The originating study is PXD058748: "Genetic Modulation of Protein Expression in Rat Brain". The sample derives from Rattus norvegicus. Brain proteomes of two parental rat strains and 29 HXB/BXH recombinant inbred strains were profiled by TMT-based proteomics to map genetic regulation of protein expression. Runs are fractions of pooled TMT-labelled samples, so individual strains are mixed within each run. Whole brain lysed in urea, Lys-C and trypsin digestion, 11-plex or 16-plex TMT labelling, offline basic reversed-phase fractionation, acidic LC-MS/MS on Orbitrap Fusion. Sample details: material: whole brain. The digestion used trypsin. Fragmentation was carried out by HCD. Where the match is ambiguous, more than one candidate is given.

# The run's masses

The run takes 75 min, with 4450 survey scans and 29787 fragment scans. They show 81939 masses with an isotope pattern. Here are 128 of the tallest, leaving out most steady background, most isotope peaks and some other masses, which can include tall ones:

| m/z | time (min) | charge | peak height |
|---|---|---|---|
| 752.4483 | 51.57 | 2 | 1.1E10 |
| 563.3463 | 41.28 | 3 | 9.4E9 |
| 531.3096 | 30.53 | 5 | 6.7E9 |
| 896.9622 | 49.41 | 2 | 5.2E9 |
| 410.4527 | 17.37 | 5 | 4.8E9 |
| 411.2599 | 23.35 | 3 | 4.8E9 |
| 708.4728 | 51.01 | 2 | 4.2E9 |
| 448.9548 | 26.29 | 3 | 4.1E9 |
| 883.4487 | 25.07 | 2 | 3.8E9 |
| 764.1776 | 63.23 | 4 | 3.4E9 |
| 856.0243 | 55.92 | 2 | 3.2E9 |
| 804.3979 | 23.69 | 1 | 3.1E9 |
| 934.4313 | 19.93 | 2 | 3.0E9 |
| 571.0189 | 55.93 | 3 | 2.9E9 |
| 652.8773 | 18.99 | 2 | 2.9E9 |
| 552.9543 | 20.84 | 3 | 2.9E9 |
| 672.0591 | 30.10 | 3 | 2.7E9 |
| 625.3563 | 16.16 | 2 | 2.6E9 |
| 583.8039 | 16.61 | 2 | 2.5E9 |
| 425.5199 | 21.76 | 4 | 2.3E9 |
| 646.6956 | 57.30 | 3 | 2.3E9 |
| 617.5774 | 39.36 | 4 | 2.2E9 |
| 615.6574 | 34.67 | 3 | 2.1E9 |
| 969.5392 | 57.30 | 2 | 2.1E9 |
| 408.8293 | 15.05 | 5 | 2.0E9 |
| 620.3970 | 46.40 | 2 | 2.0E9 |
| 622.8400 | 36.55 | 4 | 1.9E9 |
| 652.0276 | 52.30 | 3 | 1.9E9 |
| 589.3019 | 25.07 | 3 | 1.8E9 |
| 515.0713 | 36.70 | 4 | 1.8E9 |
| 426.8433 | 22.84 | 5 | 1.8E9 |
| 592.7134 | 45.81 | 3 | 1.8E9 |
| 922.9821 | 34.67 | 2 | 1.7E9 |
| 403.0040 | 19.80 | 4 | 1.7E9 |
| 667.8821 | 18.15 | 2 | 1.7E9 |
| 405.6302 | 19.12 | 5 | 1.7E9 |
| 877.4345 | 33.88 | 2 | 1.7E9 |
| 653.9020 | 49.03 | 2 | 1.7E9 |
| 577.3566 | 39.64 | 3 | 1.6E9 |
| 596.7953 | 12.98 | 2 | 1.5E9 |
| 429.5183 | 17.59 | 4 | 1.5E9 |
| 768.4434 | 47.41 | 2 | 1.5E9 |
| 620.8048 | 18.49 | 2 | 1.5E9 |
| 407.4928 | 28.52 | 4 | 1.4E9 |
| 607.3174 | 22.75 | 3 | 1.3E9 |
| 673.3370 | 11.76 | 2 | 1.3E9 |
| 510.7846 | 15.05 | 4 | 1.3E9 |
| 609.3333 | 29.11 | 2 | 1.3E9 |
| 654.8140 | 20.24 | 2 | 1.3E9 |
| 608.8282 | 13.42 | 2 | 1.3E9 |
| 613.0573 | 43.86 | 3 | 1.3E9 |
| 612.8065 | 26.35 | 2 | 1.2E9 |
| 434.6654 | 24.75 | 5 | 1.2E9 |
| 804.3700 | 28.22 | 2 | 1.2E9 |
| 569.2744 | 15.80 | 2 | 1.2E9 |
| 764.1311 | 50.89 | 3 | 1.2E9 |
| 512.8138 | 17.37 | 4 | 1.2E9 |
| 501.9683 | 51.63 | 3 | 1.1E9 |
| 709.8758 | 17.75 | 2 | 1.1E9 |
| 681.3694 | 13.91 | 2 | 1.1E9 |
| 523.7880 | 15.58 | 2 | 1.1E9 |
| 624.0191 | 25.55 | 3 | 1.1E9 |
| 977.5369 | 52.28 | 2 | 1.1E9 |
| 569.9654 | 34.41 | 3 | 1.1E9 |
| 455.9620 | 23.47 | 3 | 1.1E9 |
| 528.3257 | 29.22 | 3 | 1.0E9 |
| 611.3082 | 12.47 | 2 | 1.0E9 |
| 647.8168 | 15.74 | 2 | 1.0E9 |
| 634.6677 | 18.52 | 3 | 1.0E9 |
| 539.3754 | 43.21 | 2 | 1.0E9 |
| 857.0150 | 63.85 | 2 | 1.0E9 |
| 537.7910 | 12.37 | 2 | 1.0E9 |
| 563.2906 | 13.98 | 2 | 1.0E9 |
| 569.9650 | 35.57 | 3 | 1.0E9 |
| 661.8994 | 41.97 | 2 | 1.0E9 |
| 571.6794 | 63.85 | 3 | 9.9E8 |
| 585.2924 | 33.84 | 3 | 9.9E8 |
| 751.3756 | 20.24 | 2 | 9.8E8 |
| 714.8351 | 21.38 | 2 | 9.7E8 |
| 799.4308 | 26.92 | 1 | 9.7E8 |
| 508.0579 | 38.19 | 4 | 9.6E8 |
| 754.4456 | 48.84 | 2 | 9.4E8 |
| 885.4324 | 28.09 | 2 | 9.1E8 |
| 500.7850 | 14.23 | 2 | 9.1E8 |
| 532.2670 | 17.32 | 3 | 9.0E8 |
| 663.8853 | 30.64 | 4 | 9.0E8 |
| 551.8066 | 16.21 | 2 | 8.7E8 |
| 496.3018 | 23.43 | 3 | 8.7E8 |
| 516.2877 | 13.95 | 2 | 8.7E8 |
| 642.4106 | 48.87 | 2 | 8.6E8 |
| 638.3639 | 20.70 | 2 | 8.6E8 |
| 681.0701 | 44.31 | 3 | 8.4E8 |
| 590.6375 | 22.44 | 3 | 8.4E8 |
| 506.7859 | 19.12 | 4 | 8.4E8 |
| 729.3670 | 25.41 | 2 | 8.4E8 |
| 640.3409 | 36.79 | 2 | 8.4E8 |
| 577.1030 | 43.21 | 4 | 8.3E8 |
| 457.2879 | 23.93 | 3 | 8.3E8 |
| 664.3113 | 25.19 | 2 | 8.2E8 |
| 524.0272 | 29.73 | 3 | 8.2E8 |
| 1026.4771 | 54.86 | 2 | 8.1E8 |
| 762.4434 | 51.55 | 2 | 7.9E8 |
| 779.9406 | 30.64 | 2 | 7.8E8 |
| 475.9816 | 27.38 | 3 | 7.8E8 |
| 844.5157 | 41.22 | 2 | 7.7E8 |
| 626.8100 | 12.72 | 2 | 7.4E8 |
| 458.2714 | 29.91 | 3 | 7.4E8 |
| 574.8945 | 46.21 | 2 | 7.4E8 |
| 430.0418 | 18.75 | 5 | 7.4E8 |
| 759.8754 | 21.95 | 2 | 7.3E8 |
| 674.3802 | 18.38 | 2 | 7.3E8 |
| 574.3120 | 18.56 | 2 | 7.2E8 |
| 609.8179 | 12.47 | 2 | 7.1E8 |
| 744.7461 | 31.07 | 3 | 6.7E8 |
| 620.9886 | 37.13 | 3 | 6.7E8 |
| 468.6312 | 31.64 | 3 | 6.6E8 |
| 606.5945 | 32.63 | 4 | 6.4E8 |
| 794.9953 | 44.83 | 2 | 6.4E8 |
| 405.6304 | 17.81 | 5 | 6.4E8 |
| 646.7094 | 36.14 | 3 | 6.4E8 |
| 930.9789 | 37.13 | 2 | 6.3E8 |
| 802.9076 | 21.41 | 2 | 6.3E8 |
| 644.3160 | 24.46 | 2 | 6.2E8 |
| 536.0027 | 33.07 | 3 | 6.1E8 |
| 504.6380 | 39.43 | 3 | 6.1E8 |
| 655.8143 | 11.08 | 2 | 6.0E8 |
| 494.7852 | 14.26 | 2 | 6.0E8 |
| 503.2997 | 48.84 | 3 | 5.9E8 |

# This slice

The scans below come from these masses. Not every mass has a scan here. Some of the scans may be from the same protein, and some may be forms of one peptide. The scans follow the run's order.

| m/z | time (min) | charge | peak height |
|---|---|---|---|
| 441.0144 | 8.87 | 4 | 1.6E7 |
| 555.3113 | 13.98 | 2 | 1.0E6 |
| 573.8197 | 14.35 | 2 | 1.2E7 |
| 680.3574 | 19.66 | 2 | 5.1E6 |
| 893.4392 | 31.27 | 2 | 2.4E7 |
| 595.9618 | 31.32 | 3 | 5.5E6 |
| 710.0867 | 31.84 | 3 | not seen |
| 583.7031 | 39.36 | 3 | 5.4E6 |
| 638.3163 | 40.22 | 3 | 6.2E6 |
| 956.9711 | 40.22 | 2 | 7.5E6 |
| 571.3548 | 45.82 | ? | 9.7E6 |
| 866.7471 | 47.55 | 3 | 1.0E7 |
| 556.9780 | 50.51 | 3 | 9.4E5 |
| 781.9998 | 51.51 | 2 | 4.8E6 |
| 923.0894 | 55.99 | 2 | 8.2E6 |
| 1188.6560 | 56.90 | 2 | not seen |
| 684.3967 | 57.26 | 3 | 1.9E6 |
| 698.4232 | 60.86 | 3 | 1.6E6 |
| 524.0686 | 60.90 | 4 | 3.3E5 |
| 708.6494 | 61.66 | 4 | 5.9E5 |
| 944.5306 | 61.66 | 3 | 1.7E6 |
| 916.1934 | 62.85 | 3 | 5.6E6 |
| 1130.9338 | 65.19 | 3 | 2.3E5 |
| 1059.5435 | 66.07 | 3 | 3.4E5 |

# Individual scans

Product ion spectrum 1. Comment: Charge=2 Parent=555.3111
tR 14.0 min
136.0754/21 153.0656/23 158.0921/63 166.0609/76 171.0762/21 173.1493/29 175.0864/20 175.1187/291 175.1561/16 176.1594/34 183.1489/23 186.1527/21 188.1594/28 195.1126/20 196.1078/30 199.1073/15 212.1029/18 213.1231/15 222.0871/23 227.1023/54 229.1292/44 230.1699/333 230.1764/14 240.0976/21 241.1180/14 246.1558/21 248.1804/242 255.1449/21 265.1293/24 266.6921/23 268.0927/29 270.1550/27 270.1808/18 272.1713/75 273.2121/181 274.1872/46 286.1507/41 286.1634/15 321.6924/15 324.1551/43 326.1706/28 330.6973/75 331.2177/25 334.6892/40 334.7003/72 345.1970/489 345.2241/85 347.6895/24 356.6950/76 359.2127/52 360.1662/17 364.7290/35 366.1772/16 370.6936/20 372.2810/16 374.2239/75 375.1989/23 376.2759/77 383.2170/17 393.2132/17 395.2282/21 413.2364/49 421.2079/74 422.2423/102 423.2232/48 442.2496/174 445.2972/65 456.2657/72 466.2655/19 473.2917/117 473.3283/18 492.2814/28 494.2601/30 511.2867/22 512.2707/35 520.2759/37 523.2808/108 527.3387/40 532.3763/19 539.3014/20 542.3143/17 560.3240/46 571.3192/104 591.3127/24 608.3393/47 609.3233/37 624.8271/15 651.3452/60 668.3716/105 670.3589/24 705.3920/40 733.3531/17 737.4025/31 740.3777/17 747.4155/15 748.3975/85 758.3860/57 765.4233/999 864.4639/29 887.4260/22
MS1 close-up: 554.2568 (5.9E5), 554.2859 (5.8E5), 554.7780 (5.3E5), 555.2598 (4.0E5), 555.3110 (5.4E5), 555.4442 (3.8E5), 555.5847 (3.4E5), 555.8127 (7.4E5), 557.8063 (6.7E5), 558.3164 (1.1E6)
Peptide matches:
1. [TMT6plex]-DPPPEVAR - 0.99
Fragment annotation: y7 765.4233, b1 345.1970, whole tag 230.1699, y1 175.1187, b2 442.2496, y6 668.3716, y5 571.3192, y3 345.2241, y7-NH3 748.3975, internal PPPE 421.2079, y1-NH3 158.0921, y6-NH3 651.3452, internal PE 227.1023, internal PPEV 423.2232, y2-NH3 229.1292, internal PPE 324.1551, y6++ 334.6892, internal PPPEV 520.2759, internal PPEVA 494.2601, b6 864.4639, internal PEV 326.1706, internal PPPEVA 591.3127, y2 246.1558, internal PP 195.1126, b3 539.3014, y7++ 383.2170, internal PE-CO 199.1073, y7-H2O 747.4155, y5++ 286.1634

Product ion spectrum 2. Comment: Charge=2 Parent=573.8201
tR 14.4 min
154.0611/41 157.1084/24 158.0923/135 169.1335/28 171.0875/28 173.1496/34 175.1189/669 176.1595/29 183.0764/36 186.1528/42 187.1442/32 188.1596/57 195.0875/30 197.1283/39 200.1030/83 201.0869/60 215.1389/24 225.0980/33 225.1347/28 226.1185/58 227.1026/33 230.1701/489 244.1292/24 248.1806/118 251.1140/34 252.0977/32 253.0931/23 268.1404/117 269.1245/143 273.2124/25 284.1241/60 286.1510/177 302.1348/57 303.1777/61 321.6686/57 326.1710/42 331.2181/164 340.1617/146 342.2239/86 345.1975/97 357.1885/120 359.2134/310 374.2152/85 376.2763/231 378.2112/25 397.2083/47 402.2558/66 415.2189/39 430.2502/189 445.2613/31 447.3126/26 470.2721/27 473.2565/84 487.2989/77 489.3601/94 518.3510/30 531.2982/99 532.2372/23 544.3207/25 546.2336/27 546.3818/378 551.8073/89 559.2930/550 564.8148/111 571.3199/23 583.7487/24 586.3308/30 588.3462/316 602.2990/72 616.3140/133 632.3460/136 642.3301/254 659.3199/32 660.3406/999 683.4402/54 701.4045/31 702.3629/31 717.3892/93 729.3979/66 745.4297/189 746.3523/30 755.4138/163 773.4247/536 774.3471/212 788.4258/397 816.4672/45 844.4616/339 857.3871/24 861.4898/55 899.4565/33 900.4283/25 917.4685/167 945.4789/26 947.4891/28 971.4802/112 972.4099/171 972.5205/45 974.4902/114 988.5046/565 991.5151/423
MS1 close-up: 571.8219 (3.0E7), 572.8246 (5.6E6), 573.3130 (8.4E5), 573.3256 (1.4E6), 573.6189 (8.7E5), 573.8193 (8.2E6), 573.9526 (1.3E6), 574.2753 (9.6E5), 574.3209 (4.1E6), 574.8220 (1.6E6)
Peptide matches:
1. [TMT6plex]-EAETLAQR - 0.99
Fragment annotation: b4 660.3406, y1 175.1189, b3 559.2930, b5 773.4247, whole tag 230.1701, y7 788.4258, b6 844.4616, y5 588.3462, b1 359.2134, b4-H2O 642.3301, b2 430.2502, a5 745.4297, y2-NH3 286.1510, a1 331.2181, b5-H2O 755.4138, a4 632.3460, y1-NH3 158.0923, y3-NH3 357.1885, prec-H2O++ 564.8148, a3 531.2982, y6 717.3892, y3 374.2152, internal AQ 200.1030, y4 487.2989, a2 402.2558, y2 303.1777, internal AET-H2O 284.1241, internal AE 201.0869, internal AET 302.1348, a6 816.4672, b7 972.5205, internal TL-H2O 197.1283, internal AETL 415.2189, internal AE-H2O 183.0764, internal TL-CO 187.1442, y4-NH3 470.2721, y1-H2O 157.1084, internal TL 215.1389, y5-NH3 571.3199

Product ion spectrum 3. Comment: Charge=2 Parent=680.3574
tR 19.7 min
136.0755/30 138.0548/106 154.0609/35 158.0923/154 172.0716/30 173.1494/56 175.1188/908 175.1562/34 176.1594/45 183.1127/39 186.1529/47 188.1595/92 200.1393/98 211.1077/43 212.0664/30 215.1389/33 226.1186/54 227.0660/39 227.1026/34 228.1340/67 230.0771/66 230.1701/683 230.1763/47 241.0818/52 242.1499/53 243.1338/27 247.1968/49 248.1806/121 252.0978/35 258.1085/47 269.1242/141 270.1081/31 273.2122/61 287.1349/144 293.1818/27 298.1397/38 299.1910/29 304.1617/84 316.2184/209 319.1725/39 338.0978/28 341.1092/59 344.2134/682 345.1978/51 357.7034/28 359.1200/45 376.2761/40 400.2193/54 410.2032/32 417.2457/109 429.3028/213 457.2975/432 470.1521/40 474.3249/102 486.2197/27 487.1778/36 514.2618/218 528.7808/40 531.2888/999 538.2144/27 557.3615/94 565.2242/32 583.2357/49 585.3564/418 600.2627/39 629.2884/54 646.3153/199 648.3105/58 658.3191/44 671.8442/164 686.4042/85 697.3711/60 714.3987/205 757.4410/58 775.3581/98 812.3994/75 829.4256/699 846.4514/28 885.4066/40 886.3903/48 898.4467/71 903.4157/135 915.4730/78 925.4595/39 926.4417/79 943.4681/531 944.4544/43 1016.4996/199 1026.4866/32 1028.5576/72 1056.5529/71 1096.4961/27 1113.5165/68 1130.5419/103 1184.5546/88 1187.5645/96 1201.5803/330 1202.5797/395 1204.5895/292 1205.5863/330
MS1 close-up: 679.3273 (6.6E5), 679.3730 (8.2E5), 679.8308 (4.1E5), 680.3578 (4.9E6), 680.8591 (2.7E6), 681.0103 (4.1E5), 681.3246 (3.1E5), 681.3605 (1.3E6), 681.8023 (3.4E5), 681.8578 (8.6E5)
Peptide matches:
1. [TMT6plex]-NLQEDNLER - 0.99
Fragment annotation: y4 531.2888, y1 175.1188, b5 829.4256, whole tag 230.1701, b1 344.2134, b6 943.4681, b2 457.2975, b3 585.3564, y4-NH3 514.2618, a2 429.3028, a1 316.2184, b4 714.3987, y5 646.3153, y8 1016.4996, prec-NH3++ 671.8442, y1-NH3 158.0923, y2-NH3 287.1349, y7 903.4157, y3 417.2457, y6 775.3581, internal NL-CO 200.1393, a3 557.3615, a4 686.4042, y2 304.1617, b6-NH3 926.4417, a6 915.4730, b5-NH3 812.3994, a7 1028.5576, b7 1056.5529, internal NL 228.1340, internal DN 230.0771, b4-NH3 697.3711, internal EDN-H2O 341.1092, y3-NH3 400.2193, y5-NH3 629.2884, internal LQ 242.1499, y7-NH3 886.3903, internal QE 258.1085, internal EDN 359.1200, y7-H2O 885.4066, b6-H2O 925.4595, internal QEDN 487.1778, internal LE-CO 215.1389, internal LQED 486.2197, internal LE 243.1338

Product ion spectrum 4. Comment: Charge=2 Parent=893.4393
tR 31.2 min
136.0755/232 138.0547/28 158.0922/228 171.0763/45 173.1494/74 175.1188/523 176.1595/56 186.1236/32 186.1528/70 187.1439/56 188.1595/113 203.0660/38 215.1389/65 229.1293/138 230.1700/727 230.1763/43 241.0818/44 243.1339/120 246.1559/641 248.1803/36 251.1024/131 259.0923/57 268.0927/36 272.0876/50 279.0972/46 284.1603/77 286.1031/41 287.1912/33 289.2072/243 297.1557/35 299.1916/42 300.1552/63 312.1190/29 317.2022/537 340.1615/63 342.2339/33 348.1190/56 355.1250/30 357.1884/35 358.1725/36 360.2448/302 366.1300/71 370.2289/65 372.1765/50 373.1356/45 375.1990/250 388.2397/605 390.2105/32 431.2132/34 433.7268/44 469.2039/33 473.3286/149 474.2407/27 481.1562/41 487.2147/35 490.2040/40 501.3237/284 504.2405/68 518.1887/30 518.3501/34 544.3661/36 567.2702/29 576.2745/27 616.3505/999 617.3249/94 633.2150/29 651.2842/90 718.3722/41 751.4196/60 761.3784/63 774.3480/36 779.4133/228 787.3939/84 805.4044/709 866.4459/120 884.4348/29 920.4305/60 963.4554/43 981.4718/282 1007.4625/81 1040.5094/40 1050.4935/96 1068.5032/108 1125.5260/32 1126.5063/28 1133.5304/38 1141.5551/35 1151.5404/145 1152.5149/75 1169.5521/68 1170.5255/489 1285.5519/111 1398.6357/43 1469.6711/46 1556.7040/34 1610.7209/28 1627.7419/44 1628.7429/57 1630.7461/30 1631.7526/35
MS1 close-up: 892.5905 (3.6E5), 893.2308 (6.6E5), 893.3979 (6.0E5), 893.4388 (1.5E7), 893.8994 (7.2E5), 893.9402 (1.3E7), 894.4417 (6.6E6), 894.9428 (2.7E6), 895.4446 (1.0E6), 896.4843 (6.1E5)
Peptide matches:
1. [TMT6plex]-SAIDYSDSTLEEAR - 0.99
Fragment annotation: b4 616.3505, whole tag 230.1700, y7 805.4044, y2 246.1559, b2 388.2397, b1 317.2022, y1 175.1188, y10 1170.5255, a2 360.2448, b3 501.3237, b7 981.4718, y3 375.1990, a1 289.2072, Imm-Y 136.0755, b5 779.4133, y1-NH3 158.0922, a3 473.3286, b9-H2O 1151.5404, y2-NH3 229.1293, internal YS 251.1024, b6 866.4459, internal LE 243.1339, y11 1285.5519, b8 1068.5032, b8-H2O 1050.4935, y5 617.3249, y7-H2O 787.3939, y9 1007.4625, y10-H2O 1152.5149, internal DYS 366.1300, b9 1169.5521, y4 504.2405, internal TL 215.1389, b2-H2O 370.2289, internal AID 300.1552, y8 920.4305, a5 751.4196, internal EE 259.0923, internal DYS-H2O 348.1190, internal TL-CO 187.1439, internal LEE 372.1765, internal DY 279.0972, y13 1469.6711, internal EE-H2O 241.0818, y12 1398.6357, b7-H2O 963.4554, internal DYSD 481.1562, y6 718.3722, a8 1040.5094, internal SD 203.0660, y3-NH3 358.1725, a9 1141.5551, y3-H2O 357.1884, y4-NH3 487.2147, internal STLE 431.2132, prec-H2O++ 884.4348

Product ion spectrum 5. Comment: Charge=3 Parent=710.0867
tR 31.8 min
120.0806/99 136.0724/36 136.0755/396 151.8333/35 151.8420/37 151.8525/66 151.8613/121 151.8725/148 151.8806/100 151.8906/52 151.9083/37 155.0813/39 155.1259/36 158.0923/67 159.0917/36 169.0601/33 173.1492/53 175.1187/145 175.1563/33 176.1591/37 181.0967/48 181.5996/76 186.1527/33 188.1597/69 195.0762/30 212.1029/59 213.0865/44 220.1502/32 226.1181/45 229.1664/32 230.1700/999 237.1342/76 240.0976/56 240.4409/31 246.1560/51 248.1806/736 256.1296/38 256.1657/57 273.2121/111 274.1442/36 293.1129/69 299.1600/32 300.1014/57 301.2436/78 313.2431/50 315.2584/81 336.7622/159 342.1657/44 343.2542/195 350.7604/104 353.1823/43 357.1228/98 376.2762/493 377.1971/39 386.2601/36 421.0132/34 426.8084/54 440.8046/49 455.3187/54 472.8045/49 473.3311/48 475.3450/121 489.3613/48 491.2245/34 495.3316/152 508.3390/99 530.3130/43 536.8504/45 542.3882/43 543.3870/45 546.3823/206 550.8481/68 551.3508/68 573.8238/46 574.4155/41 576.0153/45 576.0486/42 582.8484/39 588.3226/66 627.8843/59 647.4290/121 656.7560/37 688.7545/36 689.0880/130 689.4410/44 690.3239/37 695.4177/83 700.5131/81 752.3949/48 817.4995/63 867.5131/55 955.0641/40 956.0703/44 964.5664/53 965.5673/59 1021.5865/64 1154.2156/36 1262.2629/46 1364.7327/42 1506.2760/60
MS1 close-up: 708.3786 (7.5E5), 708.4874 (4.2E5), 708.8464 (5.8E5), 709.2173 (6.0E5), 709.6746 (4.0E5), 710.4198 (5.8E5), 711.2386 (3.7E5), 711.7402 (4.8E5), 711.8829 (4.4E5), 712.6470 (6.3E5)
Peptide matches:
1. [TMT6plex]-LK[TMT6plex]PM[Oxidation]YGPGYTGLK[TMT6plex] - 0.99
Fragment annotation: whole tag 230.1700, y1 376.2762, Imm-Y 136.0755, y3 546.3823, b1 343.2542, y4 647.4290, b2++ 350.7604, b2 700.5131, a1 315.2584, y8 1021.5865, y7 13C 965.5673, internal GPG 212.1029, y6 867.5131, y7 964.5664, b4++ 472.8045, y2 489.3613, b6++ 582.8484, prec-CH4SO+++ 688.7545

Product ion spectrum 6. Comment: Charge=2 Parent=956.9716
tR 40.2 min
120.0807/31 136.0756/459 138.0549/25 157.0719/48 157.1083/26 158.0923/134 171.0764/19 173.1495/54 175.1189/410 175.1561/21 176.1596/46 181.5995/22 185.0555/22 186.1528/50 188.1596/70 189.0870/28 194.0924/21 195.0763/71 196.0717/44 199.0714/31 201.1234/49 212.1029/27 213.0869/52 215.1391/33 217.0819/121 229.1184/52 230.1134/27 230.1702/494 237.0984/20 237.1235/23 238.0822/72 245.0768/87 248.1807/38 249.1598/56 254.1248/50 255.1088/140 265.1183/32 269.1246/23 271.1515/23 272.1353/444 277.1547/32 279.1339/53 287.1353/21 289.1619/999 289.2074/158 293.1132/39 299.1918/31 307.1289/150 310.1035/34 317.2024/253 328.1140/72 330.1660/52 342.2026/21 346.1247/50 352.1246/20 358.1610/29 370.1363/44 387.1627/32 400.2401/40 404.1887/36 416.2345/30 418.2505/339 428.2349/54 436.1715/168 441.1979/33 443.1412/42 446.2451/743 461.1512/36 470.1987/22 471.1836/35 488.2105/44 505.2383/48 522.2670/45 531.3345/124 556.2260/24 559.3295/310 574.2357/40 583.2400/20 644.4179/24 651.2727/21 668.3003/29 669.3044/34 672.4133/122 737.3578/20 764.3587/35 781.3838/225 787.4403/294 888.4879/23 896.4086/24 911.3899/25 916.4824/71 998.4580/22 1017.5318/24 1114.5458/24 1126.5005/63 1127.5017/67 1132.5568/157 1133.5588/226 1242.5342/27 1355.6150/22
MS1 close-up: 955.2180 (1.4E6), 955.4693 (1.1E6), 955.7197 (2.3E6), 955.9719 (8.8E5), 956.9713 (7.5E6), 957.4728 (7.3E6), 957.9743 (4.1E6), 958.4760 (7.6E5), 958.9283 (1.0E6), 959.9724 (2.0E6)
Peptide matches:
1. [TMT6plex]-SEILDETDLYTDNR - 0.99
Fragment annotation: y2 289.1619, b2 446.2451, whole tag 230.1702, Imm-Y 136.0756, y2-NH3 272.1353, y1 175.1189, a2 418.2505, b3 559.3295, b5 787.4403, b1 317.2024, y6 781.3838, a1 289.2074, b8 1132.5568, y1-NH3 158.0923, a3 531.3345, b4 672.4133, internal TD 217.0819, internal DE 245.0768, internal DET-H2O 328.1140, b6 916.4824, y9 13C 1127.5017, y9 1126.5005, internal LY-CO 249.1598, b2-H2O 428.2349, internal TDL 330.1660, internal LD 229.1184, internal DET 346.1247, internal LD-CO 201.1234, y4 505.2383, y4-NH3 488.2105, internal DETD 461.1512, y3 404.1887, y6-NH3 764.3587, internal YT 265.1183, y3-NH3 387.1627, internal LY 277.1547, internal TD-H2O 199.0714, internal LDE 358.1610, y5 668.3003, internal TD-CO 189.0870, y1-H2O 157.1083, b8-H2O 1114.5458, b7 1017.5318, a4 644.4179, y7 896.4086, a6 888.4879, internal YT-CO 237.1235, y2-H2O 271.1515, internal ILD 342.2026, y5-NH3 651.2727

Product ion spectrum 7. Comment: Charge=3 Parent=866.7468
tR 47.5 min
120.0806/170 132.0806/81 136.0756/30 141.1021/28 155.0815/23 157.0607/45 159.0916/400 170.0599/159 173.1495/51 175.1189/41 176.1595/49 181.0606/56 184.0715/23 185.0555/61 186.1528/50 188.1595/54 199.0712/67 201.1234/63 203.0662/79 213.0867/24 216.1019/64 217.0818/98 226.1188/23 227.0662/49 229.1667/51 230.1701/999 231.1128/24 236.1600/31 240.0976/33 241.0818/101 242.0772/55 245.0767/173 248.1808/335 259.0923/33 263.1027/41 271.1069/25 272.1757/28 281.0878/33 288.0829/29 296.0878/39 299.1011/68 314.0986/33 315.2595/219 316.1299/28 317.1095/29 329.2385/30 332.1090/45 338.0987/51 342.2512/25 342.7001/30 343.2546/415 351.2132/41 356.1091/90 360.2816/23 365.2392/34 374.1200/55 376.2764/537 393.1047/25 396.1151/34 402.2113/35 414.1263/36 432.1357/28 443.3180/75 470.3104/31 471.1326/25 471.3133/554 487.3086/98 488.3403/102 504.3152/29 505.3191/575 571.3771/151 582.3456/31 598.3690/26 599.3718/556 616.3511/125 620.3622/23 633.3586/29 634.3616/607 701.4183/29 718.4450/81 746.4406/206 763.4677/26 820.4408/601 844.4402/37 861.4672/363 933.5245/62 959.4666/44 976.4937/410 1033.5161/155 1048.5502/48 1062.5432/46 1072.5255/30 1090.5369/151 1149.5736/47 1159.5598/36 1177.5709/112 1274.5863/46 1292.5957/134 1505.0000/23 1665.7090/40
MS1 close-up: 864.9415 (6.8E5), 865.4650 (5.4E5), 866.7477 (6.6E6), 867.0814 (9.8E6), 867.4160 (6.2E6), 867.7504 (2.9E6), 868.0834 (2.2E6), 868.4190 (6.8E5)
Peptide matches:
1. [TMT6plex]-IQQFDDGGSDEEDIWEEK[TMT6plex] - 0.99
Fragment annotation: whole tag 230.1701, y3 634.3616, y4 820.4408, y2 505.3191, b3 599.3718, b2 471.3133, y1 376.2764, b1 343.2546, b6 976.4937, Imm-W 159.0916, b5 861.4672, a1 315.2595, b4 746.4406, internal DE 245.0767, Imm-F 120.0806, b7 1033.5161, b8 1090.5369, a3 571.3771, b10 1292.5957, y3-H2O 616.3511, b9 1177.5709, internal EE-H2O 241.0818, internal DE-CO 217.0818, y2-H2O 487.3086, internal DEE-H2O 356.1091, a4 718.4450, internal SD 203.0662, a2 443.3180, y5 933.5245, internal SD-H2O 185.0555, internal DEE 374.1200, internal DE-H2O 227.0662, y6 1048.5502, a9 1149.5736, b10-H2O 1274.5863, a8 1062.5432, internal SDE 332.1090, b6-NH3 959.4666, internal FD 263.1027, b13 1665.7090, b5-NH3 844.4402, b9-H2O 1159.5598, y4-NH3++ 402.2113, internal SDE-H2O 314.0986, internal EE 259.0923, b3-NH3 582.3456, b8-H2O 1072.5255, internal DDG 288.0829, internal DGGS 317.1095, internal WE 316.1299

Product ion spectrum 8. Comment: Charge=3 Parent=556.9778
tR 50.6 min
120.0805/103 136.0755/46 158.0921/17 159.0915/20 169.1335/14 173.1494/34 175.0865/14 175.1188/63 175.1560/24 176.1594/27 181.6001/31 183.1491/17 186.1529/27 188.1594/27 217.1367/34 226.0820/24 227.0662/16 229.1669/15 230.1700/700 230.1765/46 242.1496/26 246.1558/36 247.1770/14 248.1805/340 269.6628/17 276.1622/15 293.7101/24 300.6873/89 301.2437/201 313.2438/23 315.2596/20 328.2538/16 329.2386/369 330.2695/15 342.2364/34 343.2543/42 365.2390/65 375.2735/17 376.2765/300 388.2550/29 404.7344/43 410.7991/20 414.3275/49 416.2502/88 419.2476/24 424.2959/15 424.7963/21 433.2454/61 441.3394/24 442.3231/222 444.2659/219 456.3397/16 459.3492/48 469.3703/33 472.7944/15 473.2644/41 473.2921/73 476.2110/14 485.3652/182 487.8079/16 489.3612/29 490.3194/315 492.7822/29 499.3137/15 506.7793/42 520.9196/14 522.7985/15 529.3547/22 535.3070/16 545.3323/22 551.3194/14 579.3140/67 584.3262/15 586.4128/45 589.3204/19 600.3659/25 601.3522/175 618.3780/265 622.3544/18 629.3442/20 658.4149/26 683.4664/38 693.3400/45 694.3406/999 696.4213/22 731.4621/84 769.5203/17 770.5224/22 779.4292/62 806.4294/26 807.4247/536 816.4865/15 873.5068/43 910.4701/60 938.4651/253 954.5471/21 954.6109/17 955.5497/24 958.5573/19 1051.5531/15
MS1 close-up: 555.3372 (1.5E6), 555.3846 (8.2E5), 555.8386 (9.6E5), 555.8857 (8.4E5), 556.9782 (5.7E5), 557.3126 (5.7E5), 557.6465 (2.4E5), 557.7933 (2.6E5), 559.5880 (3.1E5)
Peptide matches:
1. [TMT6plex]-WYDLMIQNK[TMT6plex] - 0.99
Fragment annotation: b3 694.3406, whole tag 230.1700, b4 807.4247, y2 490.3194, y1 376.2765, y3 618.3780, b5 938.4651, y3-NH3 601.3522, b1 416.2502, y4 731.4621, y2-NH3 473.2921, b2 579.3140, a4 779.4292, a5 910.4701, Imm-Y 136.0755, a1 388.2550, internal IQ 242.1496, y3-H2O 600.3659, Imm-W 159.0915, y6-NH3 958.5573, b6 1051.5531, a2 551.3194

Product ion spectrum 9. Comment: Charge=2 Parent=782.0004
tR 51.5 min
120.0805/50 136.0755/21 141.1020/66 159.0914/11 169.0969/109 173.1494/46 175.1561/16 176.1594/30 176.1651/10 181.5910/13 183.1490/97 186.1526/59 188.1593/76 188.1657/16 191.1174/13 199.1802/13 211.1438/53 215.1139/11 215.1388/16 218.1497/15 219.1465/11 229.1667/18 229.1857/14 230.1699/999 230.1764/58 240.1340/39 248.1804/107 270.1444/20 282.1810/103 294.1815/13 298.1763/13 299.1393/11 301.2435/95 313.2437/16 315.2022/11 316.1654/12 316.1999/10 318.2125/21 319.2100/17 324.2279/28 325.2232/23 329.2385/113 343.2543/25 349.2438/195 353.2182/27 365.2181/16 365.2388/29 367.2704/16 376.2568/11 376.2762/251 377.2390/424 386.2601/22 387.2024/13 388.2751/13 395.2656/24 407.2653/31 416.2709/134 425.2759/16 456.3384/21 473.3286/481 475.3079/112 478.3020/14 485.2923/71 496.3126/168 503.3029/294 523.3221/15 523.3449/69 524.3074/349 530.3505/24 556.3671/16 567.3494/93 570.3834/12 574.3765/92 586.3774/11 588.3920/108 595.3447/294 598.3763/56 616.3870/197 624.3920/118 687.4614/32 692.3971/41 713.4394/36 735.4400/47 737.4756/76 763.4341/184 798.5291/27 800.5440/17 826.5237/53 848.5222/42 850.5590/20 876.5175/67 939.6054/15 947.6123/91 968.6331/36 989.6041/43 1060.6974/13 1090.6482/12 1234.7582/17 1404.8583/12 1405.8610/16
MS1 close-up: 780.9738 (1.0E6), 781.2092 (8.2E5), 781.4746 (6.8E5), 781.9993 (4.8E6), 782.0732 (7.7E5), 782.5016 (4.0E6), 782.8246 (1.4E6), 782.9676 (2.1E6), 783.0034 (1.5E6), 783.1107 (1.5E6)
Peptide matches:
1. [TMT6plex]-VSSLPIITFK[TMT6plex] - 0.99
Fragment annotation: whole tag 230.1699, b3 503.3029, y1 376.2762, b4 616.3870, b2 416.2709, y3 624.3920, b1 329.2385, a3 475.3079, a4 588.3920, a1 301.2435, y6 947.6123, y4 737.4756, b3-H2O 485.2923, y2 523.3449, b4-H2O 598.3763, b6 826.5237, Imm-F 120.0805, b5 713.4394, internal LPI 324.2279, a6 798.5291, y5 850.5590, y9 1234.7582, internal PIIT 425.2759, b7 939.6054, y7 1060.6974, internal SLP 298.1763, a2 388.2751
Probably co-isolated: [TMT6plex]-FFAPAILTPK[TMT6plex], 2+, precursor 781.99. Ions: y2 473.3286, b2 524.3074, y3 574.3765, b3 595.3447, y4 687.4614, b4 692.3971, b5 763.4341, y5 800.5440, b6 876.5175, y7 968.6331, b7 989.6041, b8 1090.6482

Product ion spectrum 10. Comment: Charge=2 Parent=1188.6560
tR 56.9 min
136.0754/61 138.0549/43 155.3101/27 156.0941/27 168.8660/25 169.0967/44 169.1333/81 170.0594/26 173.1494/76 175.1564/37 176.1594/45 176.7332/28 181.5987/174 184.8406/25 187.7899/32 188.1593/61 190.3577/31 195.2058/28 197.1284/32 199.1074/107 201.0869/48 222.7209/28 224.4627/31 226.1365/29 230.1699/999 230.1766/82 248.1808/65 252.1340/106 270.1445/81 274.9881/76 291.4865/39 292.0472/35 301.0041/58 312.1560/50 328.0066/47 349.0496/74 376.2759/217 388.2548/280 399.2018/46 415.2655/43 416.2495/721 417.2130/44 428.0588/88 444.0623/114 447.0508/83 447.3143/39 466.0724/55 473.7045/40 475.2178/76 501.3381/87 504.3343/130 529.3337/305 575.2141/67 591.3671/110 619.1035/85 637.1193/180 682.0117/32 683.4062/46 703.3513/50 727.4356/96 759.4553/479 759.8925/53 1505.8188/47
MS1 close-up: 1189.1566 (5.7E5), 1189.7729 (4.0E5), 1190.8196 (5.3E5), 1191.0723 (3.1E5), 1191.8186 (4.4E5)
Peptide matches:
1. [TMT6plex]-WLPTPATFPVYDPASGAK[TMT6plex] - 0.90
Fragment annotation: whole tag 230.1699, b1 416.2495, y6 759.4553, b2 529.3337, a1 388.2548, y1 376.2759, y3 504.3343, y4 591.3671, internal TPA-H2O 252.1340, b4 727.4356, a2 501.3381, internal TPA 270.1445, internal PVYD 475.2178, Imm-Y 136.0754, internal PATF 417.2130, y2 447.3143

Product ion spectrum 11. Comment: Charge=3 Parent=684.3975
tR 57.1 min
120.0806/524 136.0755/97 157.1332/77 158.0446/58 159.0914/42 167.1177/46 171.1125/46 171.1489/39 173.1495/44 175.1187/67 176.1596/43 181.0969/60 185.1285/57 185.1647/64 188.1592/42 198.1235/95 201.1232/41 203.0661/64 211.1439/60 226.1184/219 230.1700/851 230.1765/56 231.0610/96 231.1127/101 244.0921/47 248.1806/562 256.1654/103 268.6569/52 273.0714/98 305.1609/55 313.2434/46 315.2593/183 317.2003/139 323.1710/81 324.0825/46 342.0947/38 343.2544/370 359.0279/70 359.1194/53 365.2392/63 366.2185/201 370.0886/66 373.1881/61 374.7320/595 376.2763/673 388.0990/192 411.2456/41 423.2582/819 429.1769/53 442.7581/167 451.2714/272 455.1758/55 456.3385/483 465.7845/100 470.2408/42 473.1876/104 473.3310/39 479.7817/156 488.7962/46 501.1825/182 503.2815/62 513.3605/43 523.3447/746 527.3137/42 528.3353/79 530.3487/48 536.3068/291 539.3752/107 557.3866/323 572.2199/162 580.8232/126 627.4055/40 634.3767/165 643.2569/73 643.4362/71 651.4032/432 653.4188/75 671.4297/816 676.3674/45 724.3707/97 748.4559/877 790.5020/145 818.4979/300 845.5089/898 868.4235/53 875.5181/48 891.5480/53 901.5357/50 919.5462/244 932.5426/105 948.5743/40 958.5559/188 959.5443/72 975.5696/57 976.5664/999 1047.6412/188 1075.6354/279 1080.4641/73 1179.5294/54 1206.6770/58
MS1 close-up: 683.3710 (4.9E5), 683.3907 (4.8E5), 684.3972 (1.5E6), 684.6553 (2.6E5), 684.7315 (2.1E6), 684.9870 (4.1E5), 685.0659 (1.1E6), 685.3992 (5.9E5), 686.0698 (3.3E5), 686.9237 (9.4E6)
Peptide matches:
1. [TMT6plex]-ILTNFTGVMPPQFK[TMT6plex] - 0.99
Fragment annotation: b7 976.5664, y5 845.5089, y4 748.4559, whole tag 230.1700, y5++ 423.2582, b4 671.4297, y2 523.3447, y1 376.2763, y4++ 374.7320, Imm-F 120.0806, b2 456.3385, y3 651.4032, b1 343.2544, b3 557.3866, b5 818.4979, b8 1075.6354, b6 919.5462, internal PQ 226.1184, y4-NH3++ 366.2185, a8 1047.6412, b7-H2O 958.5559, a1 315.2593, y3-NH3 634.3767, a5 790.5020, b3-H2O 539.3752, internal PQ-CO 198.1235, internal PPQ 323.1710, b4-H2O 653.4188, b7-NH3 959.5443, a4 643.4362, internal PQF 373.1881, b9 1206.6770, a6 891.5480, b6-H2O 901.5357, internal PPQF 470.2408, a7 948.5743

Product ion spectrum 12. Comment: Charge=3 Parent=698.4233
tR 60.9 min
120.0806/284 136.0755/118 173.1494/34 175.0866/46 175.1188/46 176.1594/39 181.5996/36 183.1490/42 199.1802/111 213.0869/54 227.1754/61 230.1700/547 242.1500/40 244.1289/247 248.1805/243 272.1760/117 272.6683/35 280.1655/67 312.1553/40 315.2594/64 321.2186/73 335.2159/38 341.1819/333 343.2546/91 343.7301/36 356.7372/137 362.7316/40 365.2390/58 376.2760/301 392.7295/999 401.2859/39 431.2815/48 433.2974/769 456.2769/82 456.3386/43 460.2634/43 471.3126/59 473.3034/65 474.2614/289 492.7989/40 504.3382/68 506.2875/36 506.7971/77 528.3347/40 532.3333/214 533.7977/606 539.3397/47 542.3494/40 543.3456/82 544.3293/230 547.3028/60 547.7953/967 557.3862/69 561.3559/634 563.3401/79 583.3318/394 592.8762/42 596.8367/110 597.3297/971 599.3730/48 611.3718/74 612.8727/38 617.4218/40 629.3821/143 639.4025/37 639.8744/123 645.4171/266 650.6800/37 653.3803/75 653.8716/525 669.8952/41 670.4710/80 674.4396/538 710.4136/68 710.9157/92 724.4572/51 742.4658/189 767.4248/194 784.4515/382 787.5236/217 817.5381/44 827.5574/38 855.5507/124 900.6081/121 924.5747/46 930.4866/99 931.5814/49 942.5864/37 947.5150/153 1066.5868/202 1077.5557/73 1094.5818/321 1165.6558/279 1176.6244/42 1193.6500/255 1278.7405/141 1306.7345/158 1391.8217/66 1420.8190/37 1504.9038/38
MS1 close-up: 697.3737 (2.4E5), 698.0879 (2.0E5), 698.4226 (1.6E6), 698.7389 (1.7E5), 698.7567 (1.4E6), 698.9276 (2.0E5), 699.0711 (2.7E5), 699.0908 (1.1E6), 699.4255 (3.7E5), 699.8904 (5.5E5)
Peptide matches:
1. [TMT6plex]-SRPVDYFVLLLQGK[TMT6plex] - 0.99
Fragment annotation: b5++ 392.7295, b8++ 597.3297, b7++ 547.7953, y2 433.2974, y3 561.3559, whole tag 230.1700, y4 674.4396, b9++ 653.8716, b5 784.4515, b7 1094.5818, y1 376.2760, b6++ 474.2614, Imm-F 120.0806, a8 1165.6558, b8 1193.6500, y3-NH3 544.3293, y5 787.5236, a7 1066.5868, b5-NH3 767.4248, b9 1306.7345, b6 947.5150, a9 1278.7405, y6 900.6081, Imm-Y 136.0755, internal LL-CO 199.1802, b6-NH3 930.4866, b10++ 13C 710.9157, y3-H2O 543.3456, b2-NH3 456.2769, b7-NH3 1077.5557, b10++ 710.4136, b2 473.3034, internal LL 227.1754, b8-NH3 1176.6244, internal LQ 242.1500, internal PVD 312.1553, b4++ 335.2159, y3-NH3++ 272.6683

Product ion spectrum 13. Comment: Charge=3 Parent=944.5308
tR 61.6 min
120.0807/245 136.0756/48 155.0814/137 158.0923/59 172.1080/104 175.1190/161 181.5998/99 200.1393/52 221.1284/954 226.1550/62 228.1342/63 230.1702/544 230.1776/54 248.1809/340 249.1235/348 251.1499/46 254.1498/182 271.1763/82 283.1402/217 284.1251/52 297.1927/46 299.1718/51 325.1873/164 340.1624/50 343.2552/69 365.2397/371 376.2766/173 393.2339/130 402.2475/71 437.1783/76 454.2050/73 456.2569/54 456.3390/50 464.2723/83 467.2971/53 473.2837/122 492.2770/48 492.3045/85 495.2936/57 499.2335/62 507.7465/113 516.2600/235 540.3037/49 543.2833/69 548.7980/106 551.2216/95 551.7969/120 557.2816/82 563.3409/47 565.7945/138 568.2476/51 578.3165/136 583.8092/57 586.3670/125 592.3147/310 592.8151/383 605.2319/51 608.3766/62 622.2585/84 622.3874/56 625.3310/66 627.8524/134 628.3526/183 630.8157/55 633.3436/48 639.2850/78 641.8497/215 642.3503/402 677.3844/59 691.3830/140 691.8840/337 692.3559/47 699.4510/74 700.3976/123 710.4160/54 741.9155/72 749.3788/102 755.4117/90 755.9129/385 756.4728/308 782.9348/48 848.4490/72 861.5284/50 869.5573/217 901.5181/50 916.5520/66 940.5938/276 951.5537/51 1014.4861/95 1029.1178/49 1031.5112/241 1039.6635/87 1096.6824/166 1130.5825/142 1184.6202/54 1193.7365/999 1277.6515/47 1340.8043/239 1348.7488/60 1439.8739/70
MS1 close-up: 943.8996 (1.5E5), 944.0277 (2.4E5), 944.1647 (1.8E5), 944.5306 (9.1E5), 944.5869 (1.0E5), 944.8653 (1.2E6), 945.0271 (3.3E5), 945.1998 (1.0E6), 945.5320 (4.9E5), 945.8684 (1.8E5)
Peptide matches:
1. [TMT6plex]-TFIPGQGNNAYVFPGVALGIIAGGIR - 0.99
Fragment annotation: y13 1193.7365, whole tag 230.1702, y8 756.4728, y10 940.5938, Imm-F 120.0807, y14 1340.8043, internal PGQ 283.1402, y9 869.5573, internal PGV 254.1498, y12 1096.6824, internal PGVA 325.1873, y1 175.1190, y6 586.3670, y5 473.2837, y11 1039.6635, y2-NH3 271.1763, y7 699.4510, internal PGQGN 454.2050, y4 402.2475, y15 1439.8739, internal GVA 228.1342, y1-NH3 158.0923, internal PGVALG 495.2936, y5-NH3 456.2569, internal IAGG 299.1718, internal PGQGNN 568.2476, internal PGQG 340.1624, Imm-Y 136.0756

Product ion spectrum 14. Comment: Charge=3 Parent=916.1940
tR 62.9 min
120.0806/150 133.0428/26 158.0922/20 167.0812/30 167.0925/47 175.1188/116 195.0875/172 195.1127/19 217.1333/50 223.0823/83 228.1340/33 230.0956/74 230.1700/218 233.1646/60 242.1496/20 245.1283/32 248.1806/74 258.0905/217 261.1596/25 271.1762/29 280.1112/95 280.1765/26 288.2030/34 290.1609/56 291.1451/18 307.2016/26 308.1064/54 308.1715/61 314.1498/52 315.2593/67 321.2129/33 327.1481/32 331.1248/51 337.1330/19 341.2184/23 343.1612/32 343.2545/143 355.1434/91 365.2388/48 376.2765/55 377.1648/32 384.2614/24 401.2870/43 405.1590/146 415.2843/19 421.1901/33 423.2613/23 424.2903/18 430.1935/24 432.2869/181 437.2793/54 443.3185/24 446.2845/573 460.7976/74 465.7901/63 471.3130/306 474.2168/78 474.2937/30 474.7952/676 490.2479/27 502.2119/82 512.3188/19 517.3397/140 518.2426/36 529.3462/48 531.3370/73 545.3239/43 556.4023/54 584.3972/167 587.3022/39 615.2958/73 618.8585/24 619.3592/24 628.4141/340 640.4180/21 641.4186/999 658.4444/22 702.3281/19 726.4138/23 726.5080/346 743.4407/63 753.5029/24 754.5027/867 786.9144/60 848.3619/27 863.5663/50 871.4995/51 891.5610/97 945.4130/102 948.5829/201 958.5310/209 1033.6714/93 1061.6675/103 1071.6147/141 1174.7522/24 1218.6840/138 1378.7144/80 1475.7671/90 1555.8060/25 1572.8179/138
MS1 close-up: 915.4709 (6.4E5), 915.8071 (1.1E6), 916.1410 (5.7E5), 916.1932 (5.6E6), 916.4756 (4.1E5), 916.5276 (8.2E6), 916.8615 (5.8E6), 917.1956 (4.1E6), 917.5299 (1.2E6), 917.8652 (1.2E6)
Peptide matches:
1. [TMT6plex]-LQLGIHGLIPPC[Carbamidomethyl]FLSQDVQLLR - 0.99
Fragment annotation: b4 641.4186, b5 754.5027, b7++ 474.7952, b6++ 446.2845, a5 726.5080, y5 628.4141, b2 471.3130, whole tag 230.1700, internal PC[Carbamidomethyl] 258.0905, y8 958.5310, b7 948.5829, internal HG 195.0875, b3 584.3972, Imm-F 120.0806, internal PC[Carbamidomethyl]F 405.1590, b1 343.2545, y9 1071.6147, y10 1218.6840, y13 1572.8179, y1 175.1188, b8 1061.6675, b6 891.5610, internal C[Carbamidomethyl]F-CO 280.1112, a8 1033.6714, internal PPC[Carbamidomethyl] 355.1434, y12 1475.7671, internal PPC[Carbamidomethyl]F 502.2119, y11 1378.7144, internal PC[Carbamidomethyl]-CO 230.0956, b8++ 531.3370, internal PPC[Carbamidomethyl]FL 615.2958, a1 315.2593, y6 743.4407, b7-H2O++ 465.7901, internal GIH 308.1715, internal FL-CO 233.1646, y13++ 786.9144, a3 556.4023, internal C[Carbamidomethyl]F 308.1064, b6-H2O++ 437.2793, internal SQD 331.1248, y7 871.4995, a6 863.5663, y4 529.3462, internal HG-CO 167.0925, y3 401.2870, internal PC[Carbamidomethyl]FL 518.2426, y2 288.2030, internal C[Carbamidomethyl]FL 421.1901, internal VQ 228.1340, internal QDV 343.1612, y2-NH3 271.1762, Imm-C(cam) 133.0428, internal FL 261.1596, y13-NH3 1555.8060, b9 1174.7522, a2 443.3185, y3-NH3 384.2614, internal SQDV 430.1935, internal VQL 341.2184, y6-NH3 726.4138, y1-NH3 158.0922, internal QL 242.1496, internal PPC[Carbamidomethyl]FLS 702.3281, y4-NH3 512.3188, internal PP 195.1127

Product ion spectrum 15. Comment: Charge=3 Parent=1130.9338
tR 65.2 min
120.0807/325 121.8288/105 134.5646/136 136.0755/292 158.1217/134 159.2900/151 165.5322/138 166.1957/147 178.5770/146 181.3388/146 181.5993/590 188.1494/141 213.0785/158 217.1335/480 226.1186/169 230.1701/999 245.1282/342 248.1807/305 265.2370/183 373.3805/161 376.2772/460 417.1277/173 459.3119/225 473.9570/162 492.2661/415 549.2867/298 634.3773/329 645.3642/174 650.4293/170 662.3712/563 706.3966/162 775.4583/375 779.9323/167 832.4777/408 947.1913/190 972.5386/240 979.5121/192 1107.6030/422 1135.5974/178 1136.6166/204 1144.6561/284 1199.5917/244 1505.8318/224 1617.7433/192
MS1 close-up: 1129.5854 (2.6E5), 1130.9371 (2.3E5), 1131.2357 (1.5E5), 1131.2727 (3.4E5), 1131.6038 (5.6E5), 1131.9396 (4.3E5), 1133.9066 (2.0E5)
Peptide matches:
1. [TMT6plex]-FDGILGM[Oxidation]GYPFISVNNVLPVFDNLM[Oxidation]K[TMT6plex] - 0.90
Fragment annotation: whole tag 230.1701, b4 662.3712, y1 376.2772, b2 492.2661, b6 832.4777, b5 775.4583, a4 634.3773, Imm-F 120.0807, b3 549.2867, Imm-Y 136.0755, y8-CH4SO 1144.6561, b9 1199.5917, b8-CH4SO 972.5386, y2-CH4SO 459.3119, b7 979.5121, b9-CH4SO 1135.5974

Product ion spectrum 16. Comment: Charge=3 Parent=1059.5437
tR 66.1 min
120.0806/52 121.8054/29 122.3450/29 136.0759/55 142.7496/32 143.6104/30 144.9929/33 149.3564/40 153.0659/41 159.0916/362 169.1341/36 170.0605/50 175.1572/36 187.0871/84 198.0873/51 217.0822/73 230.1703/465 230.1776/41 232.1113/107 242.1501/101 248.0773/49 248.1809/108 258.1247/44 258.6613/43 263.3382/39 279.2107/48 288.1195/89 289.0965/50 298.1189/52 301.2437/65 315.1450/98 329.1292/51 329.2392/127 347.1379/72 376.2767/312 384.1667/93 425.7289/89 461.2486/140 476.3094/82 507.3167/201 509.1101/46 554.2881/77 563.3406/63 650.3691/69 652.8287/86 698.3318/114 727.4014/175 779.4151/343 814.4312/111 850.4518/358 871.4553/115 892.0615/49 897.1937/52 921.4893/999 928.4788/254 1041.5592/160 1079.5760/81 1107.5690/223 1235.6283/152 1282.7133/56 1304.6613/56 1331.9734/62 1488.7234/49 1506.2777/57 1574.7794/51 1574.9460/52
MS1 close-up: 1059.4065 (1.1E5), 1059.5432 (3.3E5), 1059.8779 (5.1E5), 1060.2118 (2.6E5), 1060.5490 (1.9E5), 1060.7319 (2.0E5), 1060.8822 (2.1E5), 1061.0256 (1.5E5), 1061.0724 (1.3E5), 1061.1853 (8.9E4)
Peptide matches:
1. [TMT6plex]-VFSSEAAWQC[Carbamidomethyl]VSEALQILGGSGYMK[TMT6plex] - 0.99
Fragment annotation: b7 921.4893, whole tag 230.1703, Imm-W 159.0916, b6 850.4518, b5 779.4151, y1 376.2767, y7 928.4788, b8 1107.5690, y2 507.3167, y4 727.4014, y8 1041.5592, b9 1235.6283, b1 329.2392, y6 871.4553, y5 814.4312, internal LQ 242.1501, internal WQ 315.1450, internal SEA 288.1195, b2 476.3094, a8 1079.5760, internal SE 217.0822, internal C[Carbamidomethyl]VS 347.1379, b4 650.3691, a1 301.2437, b3 563.3406, y10 1282.7133, Imm-Y 136.0759, Imm-F 120.0806, internal C[Carbamidomethyl]VS-H2O 329.1292, internal QC[Carbamidomethyl] 289.0965, internal AW 258.1247

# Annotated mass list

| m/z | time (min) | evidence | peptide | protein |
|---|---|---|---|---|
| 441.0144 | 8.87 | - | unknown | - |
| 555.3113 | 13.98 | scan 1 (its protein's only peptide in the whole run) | [TMT6plex]-DPPPEVAR | Inpp4b (rests on one peptide) |
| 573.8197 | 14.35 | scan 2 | [TMT6plex]-EAETLAQR | Myh14 |
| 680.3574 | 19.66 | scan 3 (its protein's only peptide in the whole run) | [TMT6plex]-NLQEDNLER | Tmed1 (rests on one peptide) |
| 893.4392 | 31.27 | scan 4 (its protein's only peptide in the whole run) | [TMT6plex]-SAIDYSDSTLEEAR | Cars2 (rests on one peptide) |
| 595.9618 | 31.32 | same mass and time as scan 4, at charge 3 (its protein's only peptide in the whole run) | [TMT6plex]-SAIDYSDSTLEEAR | Cars2 (rests on one peptide) |
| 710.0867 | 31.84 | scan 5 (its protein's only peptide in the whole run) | [TMT6plex]-LK[TMT6plex]PM[Oxidation]YGPGYTGLK[TMT6plex] | Usp13 (rests on one peptide) |
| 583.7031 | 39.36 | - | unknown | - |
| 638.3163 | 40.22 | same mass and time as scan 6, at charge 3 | [TMT6plex]-SEILDETDLYTDNR | Cnnm1 |
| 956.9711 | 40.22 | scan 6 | [TMT6plex]-SEILDETDLYTDNR | Cnnm1 |
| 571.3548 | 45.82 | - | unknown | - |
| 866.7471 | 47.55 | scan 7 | [TMT6plex]-IQQFDDGGSDEEDIWEEK[TMT6plex] | Ppp6r3 |
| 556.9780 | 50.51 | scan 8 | [TMT6plex]-WYDLMIQNK[TMT6plex] | Aldh5a1 |
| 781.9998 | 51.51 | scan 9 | [TMT6plex]-VSSLPIITFK[TMT6plex] | Ctsd |
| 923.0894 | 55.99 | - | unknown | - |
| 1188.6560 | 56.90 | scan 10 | [TMT6plex]-WLPTPATFPVYDPASGAK[TMT6plex] | Aldh5a1 |
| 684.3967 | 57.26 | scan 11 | [TMT6plex]-ILTNFTGVMPPQFK[TMT6plex] | Cnot1 |
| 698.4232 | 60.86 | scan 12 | [TMT6plex]-SRPVDYFVLLLQGK[TMT6plex] | Cnnm1 |
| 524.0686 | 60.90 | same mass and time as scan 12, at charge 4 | [TMT6plex]-SRPVDYFVLLLQGK[TMT6plex] | Cnnm1 |
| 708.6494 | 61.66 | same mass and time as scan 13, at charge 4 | [TMT6plex]-TFIPGQGNNAYVFPGVALGIIAGGIR | Me3 |
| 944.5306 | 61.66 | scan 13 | [TMT6plex]-TFIPGQGNNAYVFPGVALGIIAGGIR | Me3 |
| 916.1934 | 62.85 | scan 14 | [TMT6plex]-LQLGIHGLIPPC[Carbamidomethyl]FLSQDVQLLR | Me3 |
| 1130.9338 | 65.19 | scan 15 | [TMT6plex]-FDGILGM[Oxidation]GYPFISVNNVLPVFDNLM[Oxidation]K[TMT6plex] | Ctsd |
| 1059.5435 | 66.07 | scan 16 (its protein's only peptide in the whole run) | [TMT6plex]-VFSSEAAWQC[Carbamidomethyl]VSEALQILGGSGYMK[TMT6plex] | Acad9 (rests on one peptide) |

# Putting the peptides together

- Scans 6 and 12: 2 peptides of Metal transporter (Cnnm1, A0A8I6G7K3). These scans cover residues 563-576 and 665-678 of its 970 residues.
- Scans 8 and 10: 2 peptides of Succinate-semialdehyde dehydrogenase, mitochondrial (Aldh5a1, P51650). These scans cover residues 57-74 and 115-123 of its 523 residues.
- Scans 9 and 15: 2 peptides of Cathepsin D (Ctsd, A6HY44). These scans cover residues 190-215 and 327-336 of its 407 residues.
- Scans 13 and 14: 2 peptides of Malic enzyme (Me3, A0A0G2K4C6). These scans cover residues 71-92 and 535-560 of its 658 residues.